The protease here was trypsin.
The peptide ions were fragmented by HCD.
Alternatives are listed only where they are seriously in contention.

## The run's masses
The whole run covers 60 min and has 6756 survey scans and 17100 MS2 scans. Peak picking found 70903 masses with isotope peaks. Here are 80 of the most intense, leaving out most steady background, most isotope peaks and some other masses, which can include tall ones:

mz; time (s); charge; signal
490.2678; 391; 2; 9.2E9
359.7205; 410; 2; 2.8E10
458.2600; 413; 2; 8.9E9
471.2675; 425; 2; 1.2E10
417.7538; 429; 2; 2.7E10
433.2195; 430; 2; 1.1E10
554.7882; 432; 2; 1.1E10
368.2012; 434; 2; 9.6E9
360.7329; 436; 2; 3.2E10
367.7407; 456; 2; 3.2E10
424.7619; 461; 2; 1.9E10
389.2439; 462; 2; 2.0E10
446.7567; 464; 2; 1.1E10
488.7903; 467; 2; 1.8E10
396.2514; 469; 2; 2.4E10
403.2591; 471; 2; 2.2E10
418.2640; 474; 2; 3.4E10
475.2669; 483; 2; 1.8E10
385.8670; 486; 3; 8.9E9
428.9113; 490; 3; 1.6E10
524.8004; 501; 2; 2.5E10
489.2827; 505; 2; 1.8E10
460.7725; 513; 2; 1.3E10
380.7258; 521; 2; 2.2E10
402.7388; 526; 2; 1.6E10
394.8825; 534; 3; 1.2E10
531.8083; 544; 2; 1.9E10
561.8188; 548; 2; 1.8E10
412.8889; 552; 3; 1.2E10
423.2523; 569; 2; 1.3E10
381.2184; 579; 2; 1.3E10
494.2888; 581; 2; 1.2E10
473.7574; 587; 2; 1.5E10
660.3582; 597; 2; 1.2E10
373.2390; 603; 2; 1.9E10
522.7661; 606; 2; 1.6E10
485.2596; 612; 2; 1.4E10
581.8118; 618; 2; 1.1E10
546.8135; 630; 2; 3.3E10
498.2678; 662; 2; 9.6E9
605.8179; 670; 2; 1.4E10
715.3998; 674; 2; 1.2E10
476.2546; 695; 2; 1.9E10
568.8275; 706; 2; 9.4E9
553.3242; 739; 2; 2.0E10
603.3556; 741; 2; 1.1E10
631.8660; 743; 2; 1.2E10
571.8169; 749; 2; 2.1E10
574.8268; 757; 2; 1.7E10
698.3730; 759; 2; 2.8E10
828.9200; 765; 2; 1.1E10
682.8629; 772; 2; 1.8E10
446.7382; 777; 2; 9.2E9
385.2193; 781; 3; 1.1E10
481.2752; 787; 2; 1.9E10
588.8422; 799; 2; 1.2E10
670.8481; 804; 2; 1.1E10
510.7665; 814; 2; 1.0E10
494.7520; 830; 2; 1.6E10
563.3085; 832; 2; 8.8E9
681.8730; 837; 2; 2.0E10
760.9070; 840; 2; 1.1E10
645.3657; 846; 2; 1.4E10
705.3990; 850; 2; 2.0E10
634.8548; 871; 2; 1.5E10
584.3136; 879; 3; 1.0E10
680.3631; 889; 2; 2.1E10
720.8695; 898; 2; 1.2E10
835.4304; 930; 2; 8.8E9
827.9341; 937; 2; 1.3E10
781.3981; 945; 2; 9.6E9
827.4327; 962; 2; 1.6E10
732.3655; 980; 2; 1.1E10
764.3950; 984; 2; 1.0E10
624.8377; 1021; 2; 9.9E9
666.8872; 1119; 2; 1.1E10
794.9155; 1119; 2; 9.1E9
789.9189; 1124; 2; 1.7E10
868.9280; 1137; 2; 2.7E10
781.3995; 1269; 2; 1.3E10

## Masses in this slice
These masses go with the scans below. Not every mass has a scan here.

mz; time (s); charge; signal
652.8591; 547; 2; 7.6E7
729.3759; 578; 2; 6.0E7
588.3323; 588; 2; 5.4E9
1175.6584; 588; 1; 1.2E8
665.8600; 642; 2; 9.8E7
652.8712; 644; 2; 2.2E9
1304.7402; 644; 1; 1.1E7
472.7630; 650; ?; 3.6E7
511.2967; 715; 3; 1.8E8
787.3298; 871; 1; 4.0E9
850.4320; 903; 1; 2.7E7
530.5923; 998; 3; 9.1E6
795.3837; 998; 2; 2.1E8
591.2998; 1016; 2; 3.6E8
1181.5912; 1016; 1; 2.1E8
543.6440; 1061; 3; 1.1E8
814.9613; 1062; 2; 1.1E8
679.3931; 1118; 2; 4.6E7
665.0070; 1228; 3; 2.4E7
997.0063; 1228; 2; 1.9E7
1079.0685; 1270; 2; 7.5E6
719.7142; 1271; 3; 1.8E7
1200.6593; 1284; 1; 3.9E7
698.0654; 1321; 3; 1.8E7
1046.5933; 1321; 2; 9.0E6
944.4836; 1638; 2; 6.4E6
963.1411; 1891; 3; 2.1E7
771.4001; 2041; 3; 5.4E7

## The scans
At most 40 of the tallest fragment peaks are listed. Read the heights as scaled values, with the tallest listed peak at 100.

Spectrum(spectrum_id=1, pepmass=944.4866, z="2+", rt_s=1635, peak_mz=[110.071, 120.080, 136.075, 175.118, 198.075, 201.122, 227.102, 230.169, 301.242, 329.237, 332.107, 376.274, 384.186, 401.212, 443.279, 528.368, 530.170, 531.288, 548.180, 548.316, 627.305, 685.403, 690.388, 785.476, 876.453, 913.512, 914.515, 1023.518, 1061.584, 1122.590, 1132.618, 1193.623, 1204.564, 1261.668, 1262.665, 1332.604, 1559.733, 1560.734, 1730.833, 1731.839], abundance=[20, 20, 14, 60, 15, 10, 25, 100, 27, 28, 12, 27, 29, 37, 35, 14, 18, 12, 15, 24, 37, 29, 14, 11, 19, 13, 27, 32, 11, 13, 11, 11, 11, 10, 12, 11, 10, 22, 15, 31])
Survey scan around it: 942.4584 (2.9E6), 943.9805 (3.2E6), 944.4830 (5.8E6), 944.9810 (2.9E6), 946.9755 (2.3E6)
Assignment: (tmt)-VNIEVEFAEPEPER as its M+1 isotope
Assignment confidence: 99%
Assignments:
230.169  cleaved tag
175.118  y1
401.212  y3
627.305  y5
443.279  b2
685.403  b4
384.186  y3-NH3
329.237  b1
914.515  b6 isotope
301.242  a1
120.080  F immonium
528.368  a3
913.512  b6

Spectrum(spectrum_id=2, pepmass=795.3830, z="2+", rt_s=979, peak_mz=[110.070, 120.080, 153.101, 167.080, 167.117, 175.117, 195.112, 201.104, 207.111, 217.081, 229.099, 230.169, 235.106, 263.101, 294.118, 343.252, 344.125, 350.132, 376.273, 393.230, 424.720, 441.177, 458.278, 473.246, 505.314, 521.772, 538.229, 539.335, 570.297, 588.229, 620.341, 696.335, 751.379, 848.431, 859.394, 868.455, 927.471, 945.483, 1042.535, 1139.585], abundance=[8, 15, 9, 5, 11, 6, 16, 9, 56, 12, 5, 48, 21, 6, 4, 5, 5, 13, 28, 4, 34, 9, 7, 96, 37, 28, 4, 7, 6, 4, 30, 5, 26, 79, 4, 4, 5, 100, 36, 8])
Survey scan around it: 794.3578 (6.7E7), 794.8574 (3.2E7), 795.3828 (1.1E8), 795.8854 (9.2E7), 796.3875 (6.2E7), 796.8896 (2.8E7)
Assignment: SFDTPPPPMDEK(tmt)
Assignment confidence: 99%
Assignments:
945.483  y6
473.246  y6^2
848.431  y5
207.111  a2
230.169  cleaved tag
505.314  y2
1042.535  y7
620.341  y3
376.273  y1
521.772  y7^2
751.379  y4
235.106  b2
195.112  internal-PP
120.080  F immonium
350.132  b3
217.081  internal-DT
167.117  internal-PP-CO
201.104  internal-PM-CO
441.177  internal-PPMD
1139.585  y8
570.297  y8^2
263.101  internal-FD
229.099  internal-PM
344.125  internal-PMD
927.471  y6-H2O
538.229  internal-PPPMD

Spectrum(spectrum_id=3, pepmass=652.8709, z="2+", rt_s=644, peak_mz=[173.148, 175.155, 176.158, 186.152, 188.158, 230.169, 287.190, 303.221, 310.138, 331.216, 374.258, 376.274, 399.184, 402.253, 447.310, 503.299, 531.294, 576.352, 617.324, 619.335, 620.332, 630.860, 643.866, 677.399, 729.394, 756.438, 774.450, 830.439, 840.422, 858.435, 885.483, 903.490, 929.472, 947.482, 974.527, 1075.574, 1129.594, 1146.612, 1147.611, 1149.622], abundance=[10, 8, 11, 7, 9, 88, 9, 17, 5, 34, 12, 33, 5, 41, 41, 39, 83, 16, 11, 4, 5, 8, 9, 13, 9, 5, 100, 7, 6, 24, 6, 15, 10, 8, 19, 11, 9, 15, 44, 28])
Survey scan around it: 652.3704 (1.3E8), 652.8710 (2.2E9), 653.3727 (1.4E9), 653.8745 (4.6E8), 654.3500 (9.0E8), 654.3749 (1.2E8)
Assignment: (tmt)-TAEPTEAK(tmt)
Assignment confidence: 99%
Assignments:
774.450  y5
230.169  cleaved tag
531.294  b3
447.310  y2
402.253  b2
503.299  a3
331.216  b1
376.274  y1
858.435  b6
974.527  y7
303.221  a1
576.352  y3
903.490  y6
677.399  y4
374.258  a2
929.472  b7
643.866  p-H2O^2
729.394  b5
830.439  a6
885.483  y6-H2O
840.422  b6-H2O
399.184  internal-AEPT
756.438  y5-H2O

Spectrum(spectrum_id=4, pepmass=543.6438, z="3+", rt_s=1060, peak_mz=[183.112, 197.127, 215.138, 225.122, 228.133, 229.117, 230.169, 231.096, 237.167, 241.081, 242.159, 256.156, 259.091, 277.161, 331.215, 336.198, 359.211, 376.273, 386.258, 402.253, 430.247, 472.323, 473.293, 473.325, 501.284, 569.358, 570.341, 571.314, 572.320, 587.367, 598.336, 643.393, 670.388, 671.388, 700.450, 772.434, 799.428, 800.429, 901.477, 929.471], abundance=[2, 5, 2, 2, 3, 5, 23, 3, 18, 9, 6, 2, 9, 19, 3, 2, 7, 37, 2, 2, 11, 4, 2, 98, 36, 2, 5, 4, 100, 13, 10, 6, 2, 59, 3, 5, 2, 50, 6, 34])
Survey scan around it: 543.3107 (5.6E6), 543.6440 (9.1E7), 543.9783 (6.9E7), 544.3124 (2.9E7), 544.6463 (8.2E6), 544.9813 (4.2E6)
Assignment: (tmt)-EAAAVEELNPK(tmt)
Assignment confidence: 99%
Assignments:
572.320  b4
473.325  y2
671.388  b5
800.429  b6
376.273  y1
501.284  b3
929.471  b7
230.169  cleaved tag
237.167  y2^2
587.367  y3
430.247  b2
259.091  internal-EE
241.081  internal-EE-H2O
359.211  b1
901.477  a7
643.393  a5
229.117  internal-VE
772.434  a6
570.341  y3-NH3
228.133  internal-LN
700.450  y4
231.096  internal-EE-CO
331.215  a1
569.358  y3-H2O
473.293  a3
402.253  a2

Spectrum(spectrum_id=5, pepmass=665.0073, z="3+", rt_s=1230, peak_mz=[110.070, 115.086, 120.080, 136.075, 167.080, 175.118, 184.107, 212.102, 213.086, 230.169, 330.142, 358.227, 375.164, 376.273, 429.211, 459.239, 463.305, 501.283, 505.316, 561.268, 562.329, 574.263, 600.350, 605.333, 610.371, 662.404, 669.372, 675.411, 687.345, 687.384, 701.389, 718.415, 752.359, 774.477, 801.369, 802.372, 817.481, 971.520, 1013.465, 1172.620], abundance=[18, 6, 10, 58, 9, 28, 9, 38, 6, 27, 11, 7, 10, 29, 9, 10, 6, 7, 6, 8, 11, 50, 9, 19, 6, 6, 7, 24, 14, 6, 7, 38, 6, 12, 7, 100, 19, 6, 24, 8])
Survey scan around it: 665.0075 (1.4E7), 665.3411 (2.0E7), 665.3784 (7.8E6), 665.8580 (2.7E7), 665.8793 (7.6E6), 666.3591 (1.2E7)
Assignment: (tmt)-GGDDLDPNYVLSSR(cit)VR
Assignment confidence: 90%
Assignments:
802.372  b6
136.075  Y immonium
574.263  b4
212.102  internal-PN
718.415  y6
175.118  y1
230.169  cleaved tag
1013.465  b8
817.481  y7
605.333  y5
687.345  b5
459.239  b3
375.164  internal-PNY
184.107  internal-PN-CO
701.389  y6-NH3
213.086  internal-DP

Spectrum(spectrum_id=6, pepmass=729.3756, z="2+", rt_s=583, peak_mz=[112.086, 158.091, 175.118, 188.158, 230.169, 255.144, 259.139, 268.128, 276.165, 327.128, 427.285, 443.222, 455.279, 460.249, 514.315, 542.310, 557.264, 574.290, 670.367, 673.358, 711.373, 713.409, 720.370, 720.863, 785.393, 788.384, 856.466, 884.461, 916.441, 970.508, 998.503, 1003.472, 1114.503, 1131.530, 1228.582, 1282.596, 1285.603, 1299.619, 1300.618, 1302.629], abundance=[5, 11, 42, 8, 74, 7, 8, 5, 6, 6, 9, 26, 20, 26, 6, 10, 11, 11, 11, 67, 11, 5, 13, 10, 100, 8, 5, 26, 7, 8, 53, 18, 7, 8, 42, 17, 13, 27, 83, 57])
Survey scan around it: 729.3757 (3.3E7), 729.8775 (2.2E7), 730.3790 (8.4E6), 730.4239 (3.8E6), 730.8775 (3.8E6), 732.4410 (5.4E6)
Assignment: (tmt)-PQSQDVNPSTR
Assignment confidence: 99%
Assignments:
785.393  b5
230.169  cleaved tag
673.358  y6
998.503  b7
175.118  y1
443.222  y4-NH3
884.461  b6
460.249  y4
455.279  b2
1003.472  y9
720.370  p-H2O^2
670.367  b4
557.264  y5-NH3
574.290  y5
158.091  y1-NH3
720.863  p-NH3^2
542.310  b3
427.285  a2
1131.530  y10
788.384  y7
259.139  y2-NH3
970.508  a7
916.441  y8
1114.503  y10-NH3
276.165  y2
514.315  a3
856.466  a6
112.086  R-NH3 immonium

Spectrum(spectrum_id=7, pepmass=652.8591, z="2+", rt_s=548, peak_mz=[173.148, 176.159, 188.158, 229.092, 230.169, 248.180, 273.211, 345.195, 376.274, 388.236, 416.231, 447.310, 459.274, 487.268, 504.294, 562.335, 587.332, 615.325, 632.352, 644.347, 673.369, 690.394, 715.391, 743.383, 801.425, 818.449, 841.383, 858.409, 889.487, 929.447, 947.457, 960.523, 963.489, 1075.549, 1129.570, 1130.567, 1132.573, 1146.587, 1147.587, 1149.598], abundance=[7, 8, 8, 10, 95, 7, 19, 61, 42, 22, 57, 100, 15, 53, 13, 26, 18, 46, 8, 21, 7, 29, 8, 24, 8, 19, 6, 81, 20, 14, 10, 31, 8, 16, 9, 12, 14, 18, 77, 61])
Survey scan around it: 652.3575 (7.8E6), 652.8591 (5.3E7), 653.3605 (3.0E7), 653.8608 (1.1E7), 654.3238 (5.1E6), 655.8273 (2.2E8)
Assignment: (tmt)-DAAQQDAK(tmt)
Assignment confidence: 99%
Assignments:
447.310  y2
230.169  cleaved tag
858.409  b6
345.195  b1
416.231  b2
487.268  b3
615.325  b4
376.274  y1
960.523  y7
690.394  y4
562.335  y3
743.383  b5
388.236  a2
644.347  p-NH3^2
889.487  y6
818.449  y5
587.332  a4
459.274  a3
929.447  b7
715.391  a5
801.425  y5-NH3
673.369  y4-NH3
841.383  b6-NH3

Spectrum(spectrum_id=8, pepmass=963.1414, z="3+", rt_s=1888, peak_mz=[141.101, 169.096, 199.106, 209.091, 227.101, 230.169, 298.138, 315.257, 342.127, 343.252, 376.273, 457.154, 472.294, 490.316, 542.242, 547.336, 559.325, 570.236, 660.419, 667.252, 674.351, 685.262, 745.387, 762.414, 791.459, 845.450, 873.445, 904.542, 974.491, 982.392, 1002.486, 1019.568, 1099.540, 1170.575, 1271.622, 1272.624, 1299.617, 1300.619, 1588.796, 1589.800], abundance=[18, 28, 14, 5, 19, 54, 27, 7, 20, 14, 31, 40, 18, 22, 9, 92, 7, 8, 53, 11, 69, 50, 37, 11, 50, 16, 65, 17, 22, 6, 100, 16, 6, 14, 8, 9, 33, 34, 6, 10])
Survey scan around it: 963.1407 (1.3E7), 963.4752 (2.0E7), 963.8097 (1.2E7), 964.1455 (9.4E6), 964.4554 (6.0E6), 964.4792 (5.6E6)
Assignment: (tmt)-IESDAQEPAEPEDDLDIMLGNK(tmt)
Assignment confidence: 99%
Assignments:
1002.486  b7
547.336  y3
674.351  b4
873.445  b6
230.169  cleaved tag
660.419  y4
685.262  internal-PEDDLD
791.459  y5
457.154  internal-PEDD
745.387  b5
1300.619  b10 isotope
1299.617  b10
376.273  y1
169.096  internal-PA
298.138  internal-EPA
490.316  y2
974.491  a7
342.127  internal-PED
227.101  internal-EP
141.101  internal-PA-CO
472.294  b2
904.542  y6
845.450  a6
1019.568  y7
199.106  internal-EP-CO
1170.575  b9
343.252  b1
1589.800  y12 isotope
1272.624  a10 isotope
570.236  internal-PEDDL
1271.622  a10
559.325  b3
315.257  a1
1099.540  b8
1588.796  y12
209.091  internal-EP-H2O

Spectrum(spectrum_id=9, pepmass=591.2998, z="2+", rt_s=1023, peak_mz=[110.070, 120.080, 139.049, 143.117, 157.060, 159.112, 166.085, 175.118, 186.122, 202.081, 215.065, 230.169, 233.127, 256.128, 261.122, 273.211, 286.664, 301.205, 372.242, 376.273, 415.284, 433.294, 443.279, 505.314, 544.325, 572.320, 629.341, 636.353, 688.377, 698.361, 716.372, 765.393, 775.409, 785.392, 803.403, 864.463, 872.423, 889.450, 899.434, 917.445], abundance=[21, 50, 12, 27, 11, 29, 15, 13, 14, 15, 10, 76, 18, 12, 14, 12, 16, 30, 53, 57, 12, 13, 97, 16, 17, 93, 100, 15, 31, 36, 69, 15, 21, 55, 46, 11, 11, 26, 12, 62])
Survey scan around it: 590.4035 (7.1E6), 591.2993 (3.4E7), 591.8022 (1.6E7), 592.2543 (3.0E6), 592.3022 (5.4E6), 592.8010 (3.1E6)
Assignment: (tmt)-AAAEGSSNVF
Assignment confidence: 99%
Assignments:
629.341  b5
443.279  b3
572.320  b4
230.169  cleaved tag
716.372  b6
917.445  b8
785.392  b7-H2O
372.242  b2
120.080  F immonium
803.403  b7
698.361  b6-H2O
688.377  a6
301.205  b1
889.450  a8
775.409  a7
544.325  a4
166.085  y1
202.081  internal-SN
415.284  a3
899.434  b8-H2O
273.211  a1

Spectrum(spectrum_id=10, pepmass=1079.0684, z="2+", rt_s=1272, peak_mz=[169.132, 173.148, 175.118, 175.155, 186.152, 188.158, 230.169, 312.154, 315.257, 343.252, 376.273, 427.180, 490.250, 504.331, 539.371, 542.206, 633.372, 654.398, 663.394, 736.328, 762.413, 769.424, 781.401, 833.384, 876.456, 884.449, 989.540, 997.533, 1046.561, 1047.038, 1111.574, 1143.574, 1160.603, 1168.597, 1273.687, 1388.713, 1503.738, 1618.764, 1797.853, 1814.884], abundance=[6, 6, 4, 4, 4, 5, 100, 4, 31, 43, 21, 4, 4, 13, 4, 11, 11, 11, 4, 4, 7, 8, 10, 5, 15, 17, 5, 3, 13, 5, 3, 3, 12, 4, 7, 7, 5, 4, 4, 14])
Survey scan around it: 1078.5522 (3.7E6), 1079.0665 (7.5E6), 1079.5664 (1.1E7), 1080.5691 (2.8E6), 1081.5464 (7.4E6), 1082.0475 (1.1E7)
Assignment: (tmt)-LPVDDDINGLNEEQK(tmt)
Assignment confidence: 99%
Assignments:
230.169  cleaved tag
343.252  b1
315.257  a1
376.273  y1
884.449  b6
876.456  y5
1814.884  y14
504.331  y2
1046.561  y7
1160.603  y8
542.206  internal-PVDDD
654.398  b4
633.372  y3
769.424  b5
1388.713  y10
1273.687  y9
762.413  y4
1503.738  y11
989.540  y6
1618.764  y12
312.154  internal-PVD
1168.597  b9
1797.853  y14-NH3
427.180  internal-PVDD
539.371  b3
1111.574  b8
997.533  b7
1143.574  y8-NH3

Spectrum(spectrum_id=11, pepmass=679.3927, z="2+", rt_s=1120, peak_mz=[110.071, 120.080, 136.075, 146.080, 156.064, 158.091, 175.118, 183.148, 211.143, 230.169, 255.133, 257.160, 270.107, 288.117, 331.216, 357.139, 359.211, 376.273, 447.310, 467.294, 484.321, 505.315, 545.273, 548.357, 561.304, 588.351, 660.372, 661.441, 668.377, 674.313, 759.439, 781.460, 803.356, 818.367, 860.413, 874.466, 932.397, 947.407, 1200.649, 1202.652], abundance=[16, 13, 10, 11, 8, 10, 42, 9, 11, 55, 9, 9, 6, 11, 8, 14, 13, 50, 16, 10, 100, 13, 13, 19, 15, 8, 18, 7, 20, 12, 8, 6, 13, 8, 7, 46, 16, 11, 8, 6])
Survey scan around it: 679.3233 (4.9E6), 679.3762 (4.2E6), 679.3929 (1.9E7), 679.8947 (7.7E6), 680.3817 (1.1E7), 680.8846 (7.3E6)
Assignment: (tmt)-ETTVVDPLVR
Assignment confidence: 99%
Assignments:
484.321  y4
230.169  cleaved tag
874.466  b6
175.118  y1
660.372  b4
561.304  b3
359.211  b1
211.143  internal-PL
467.294  y4-NH3
158.091  y1-NH3
183.148  internal-PL-CO
257.160  y2-NH3
759.439  b5
331.216  a1

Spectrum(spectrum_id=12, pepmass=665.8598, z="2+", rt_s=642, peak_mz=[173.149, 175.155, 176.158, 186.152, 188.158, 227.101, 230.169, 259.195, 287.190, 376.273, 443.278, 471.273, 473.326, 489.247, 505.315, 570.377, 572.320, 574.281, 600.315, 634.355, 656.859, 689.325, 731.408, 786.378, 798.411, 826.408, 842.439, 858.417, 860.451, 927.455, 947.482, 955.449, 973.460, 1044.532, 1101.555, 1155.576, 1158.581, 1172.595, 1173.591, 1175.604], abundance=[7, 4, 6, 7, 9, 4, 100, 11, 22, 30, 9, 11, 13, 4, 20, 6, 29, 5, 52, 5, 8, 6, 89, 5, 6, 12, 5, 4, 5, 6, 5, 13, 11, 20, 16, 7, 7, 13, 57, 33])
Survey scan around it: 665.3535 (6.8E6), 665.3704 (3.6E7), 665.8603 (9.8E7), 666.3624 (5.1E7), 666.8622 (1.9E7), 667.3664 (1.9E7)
Assignment: (tmt)-GPSEPEEK(tmt)
Assignment confidence: 99%
Assignments:
230.169  cleaved tag
731.408  y4
600.315  b4
376.273  y1
572.320  a4
287.190  b1
505.315  y2
1044.532  y7
955.449  b7
826.408  b6
471.273  b3
259.195  a1
443.278  a3
656.859  p-H2O^2
927.455  a7
798.411  a6
947.482  y6
860.451  y5
634.355  y3
842.439  y5-H2O
227.101  internal-EP

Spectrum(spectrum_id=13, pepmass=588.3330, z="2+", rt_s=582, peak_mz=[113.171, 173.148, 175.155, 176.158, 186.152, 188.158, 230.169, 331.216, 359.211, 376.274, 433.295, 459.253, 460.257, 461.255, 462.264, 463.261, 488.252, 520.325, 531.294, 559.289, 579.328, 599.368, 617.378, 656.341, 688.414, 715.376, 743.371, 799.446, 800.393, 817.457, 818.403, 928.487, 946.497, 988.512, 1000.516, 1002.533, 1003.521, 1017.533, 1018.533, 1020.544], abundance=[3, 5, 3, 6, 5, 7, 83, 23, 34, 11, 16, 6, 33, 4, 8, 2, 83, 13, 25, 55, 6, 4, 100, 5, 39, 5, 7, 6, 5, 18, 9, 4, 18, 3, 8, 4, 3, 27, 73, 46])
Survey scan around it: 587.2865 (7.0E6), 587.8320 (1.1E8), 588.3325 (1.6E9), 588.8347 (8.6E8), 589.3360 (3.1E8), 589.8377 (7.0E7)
Assignment: (tmt)-EEAPSGK(tmt)
Assignment confidence: 99%
Assignments:
617.378  y4
488.252  b2
230.169  cleaved tag
559.289  b3
688.414  y5
359.211  b1
460.257  a2
531.294  a3
331.216  a1
817.457  y6
433.295  y2
520.325  y3
376.274  y1
743.371  b5
799.446  y6-H2O
579.328  p-H2O^2
656.341  b4
715.376  a5
800.393  b6
599.368  y4-H2O

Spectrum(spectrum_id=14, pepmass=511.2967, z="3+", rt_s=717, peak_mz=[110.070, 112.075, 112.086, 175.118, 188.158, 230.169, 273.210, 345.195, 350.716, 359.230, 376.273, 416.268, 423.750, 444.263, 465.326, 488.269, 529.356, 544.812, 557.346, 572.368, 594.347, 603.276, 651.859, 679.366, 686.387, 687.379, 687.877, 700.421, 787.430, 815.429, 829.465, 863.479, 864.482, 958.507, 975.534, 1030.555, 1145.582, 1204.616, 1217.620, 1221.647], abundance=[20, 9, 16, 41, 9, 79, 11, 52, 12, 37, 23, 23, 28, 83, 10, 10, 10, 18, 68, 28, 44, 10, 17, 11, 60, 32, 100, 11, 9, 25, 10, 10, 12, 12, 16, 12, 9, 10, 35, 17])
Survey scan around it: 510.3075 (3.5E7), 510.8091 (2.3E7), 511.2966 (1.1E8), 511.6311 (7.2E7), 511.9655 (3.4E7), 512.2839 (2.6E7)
Assignment: (tmt)-DVIEEQGK(tmt)R
Assignment confidence: 99%
Assignments:
444.263  b2
230.169  cleaved tag
557.346  b3
686.387  b4
345.195  b1
594.347  y8^2
175.118  y1
359.230  y4^2
572.368  y3-NH3
423.750  y5^2
815.429  b5
416.268  a2
544.812  y7^2
112.086  R-NH3 immonium
975.534  y6
350.716  y4-NH3^2
958.507  y6-NH3
700.421  y4-NH3
488.269  y6^2
829.465  y5-NH3
529.356  a3
787.430  a5

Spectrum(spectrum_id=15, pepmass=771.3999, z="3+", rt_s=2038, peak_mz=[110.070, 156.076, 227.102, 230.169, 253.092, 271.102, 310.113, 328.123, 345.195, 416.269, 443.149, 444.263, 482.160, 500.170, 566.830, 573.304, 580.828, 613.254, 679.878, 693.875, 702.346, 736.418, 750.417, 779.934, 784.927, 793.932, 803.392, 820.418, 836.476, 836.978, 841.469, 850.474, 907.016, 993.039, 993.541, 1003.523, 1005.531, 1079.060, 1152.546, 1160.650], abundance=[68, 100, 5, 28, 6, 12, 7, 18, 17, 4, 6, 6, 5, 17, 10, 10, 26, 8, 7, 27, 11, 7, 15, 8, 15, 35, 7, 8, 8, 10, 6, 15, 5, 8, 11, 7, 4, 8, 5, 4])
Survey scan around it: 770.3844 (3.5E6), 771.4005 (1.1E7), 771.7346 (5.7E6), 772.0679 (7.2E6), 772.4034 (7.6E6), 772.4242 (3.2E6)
Assignment: (tmt)-DVEETK(tmt)PELSLLGDGDH
Assignment confidence: 99%
Assignments:
156.076  y1
110.070  H immonium
793.932  b10^2
230.169  cleaved tag
693.875  b8^2
580.828  b6^2
328.123  y3
500.170  y5
345.195  b1
750.417  b9^2
784.927  b10-H2O^2
850.474  b11^2
271.102  y2
993.541  b14^2 isotope
702.346  b4
573.304  b3
1079.060  b16^2
613.254  y6
993.039  b14^2
803.392  b5
310.113  y3-H2O
253.092  y2-H2O
443.149  y4
444.263  b2
841.469  b11-H2O^2
227.102  internal-PE
907.016  b12^2
482.160  y5-H2O
1152.546  y11
416.269  a2
1160.650  b6

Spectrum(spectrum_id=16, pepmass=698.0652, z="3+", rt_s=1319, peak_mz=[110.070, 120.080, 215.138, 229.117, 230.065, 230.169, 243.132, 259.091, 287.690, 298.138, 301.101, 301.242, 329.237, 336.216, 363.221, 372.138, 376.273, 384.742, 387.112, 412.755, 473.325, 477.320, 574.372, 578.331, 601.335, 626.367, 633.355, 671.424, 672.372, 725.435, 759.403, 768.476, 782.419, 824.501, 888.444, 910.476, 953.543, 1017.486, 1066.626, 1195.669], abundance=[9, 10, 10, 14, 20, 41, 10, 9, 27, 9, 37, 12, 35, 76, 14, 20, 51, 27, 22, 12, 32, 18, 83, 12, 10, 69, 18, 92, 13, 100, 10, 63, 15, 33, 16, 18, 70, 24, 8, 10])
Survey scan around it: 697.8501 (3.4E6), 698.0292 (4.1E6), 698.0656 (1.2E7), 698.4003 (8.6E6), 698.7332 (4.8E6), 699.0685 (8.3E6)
Assignment: (tmt)-VPAEVVEIEEPPPTK(tmt)
Assignment confidence: 99%
Assignments:
725.435  b5
671.424  y4
574.372  y3
336.216  y4^2
953.543  b7
626.367  b4
768.476  y5
376.273  y1
230.169  cleaved tag
329.237  b1
824.501  b6
287.690  y3^2
384.742  y5^2
477.320  y2
229.117  internal-EV
301.242  a1
243.132  internal-EI
215.138  internal-EI-CO
1195.669  b9
259.091  internal-EE
298.138  internal-PAE
1066.626  b8
Apparently also in the isolation window: (tmt)-ELEASEELDTIC(cam)PK(tmt), 3+, precursor 698.03. Ions: y2 473.325, b3 601.335, y3 633.355, b4 672.372, b5 759.403, b6 888.444, b7 1017.486

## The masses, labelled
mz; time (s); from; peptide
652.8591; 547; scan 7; (tmt)-DAAQQDAK(tmt)
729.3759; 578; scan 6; (tmt)-PQSQDVNPSTR
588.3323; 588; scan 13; (tmt)-EEAPSGK(tmt)
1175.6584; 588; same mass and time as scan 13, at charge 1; (tmt)-EEAPSGK(tmt)
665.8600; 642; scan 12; (tmt)-GPSEPEEK(tmt)
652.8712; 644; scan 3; (tmt)-TAEPTEAK(tmt)
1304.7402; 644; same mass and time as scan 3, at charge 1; (tmt)-TAEPTEAK(tmt)
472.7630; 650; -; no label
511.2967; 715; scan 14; (tmt)-DVIEEQGK(tmt)R
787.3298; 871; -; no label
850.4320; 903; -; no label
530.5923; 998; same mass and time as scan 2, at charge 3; SFDTPPPPMDEK(tmt)
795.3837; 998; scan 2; SFDTPPPPMDEK(tmt)
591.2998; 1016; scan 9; (tmt)-AAAEGSSNVF
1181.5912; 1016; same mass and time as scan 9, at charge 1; (tmt)-AAAEGSSNVF
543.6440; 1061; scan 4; (tmt)-EAAAVEELNPK(tmt)
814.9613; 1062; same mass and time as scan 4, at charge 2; (tmt)-EAAAVEELNPK(tmt)
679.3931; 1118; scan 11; (tmt)-ETTVVDPLVR
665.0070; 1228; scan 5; (tmt)-GGDDLDPNYVLSSR(cit)VR
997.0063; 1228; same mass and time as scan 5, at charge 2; (tmt)-GGDDLDPNYVLSSR(cit)VR
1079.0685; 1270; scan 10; (tmt)-LPVDDDINGLNEEQK(tmt)
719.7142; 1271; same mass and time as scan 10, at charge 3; (tmt)-LPVDDDINGLNEEQK(tmt)
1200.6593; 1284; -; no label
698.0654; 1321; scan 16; (tmt)-VPAEVVEIEEPPPTK(tmt)
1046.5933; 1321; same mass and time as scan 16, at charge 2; (tmt)-VPAEVVEIEEPPPTK(tmt)
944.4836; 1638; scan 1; (tmt)-VNIEVEFAEPEPER as its M+1 isotope
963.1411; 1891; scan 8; (tmt)-IESDAQEPAEPEDDLDIMLGNK(tmt)
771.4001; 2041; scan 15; (tmt)-DVEETK(tmt)PELSLLGDGDH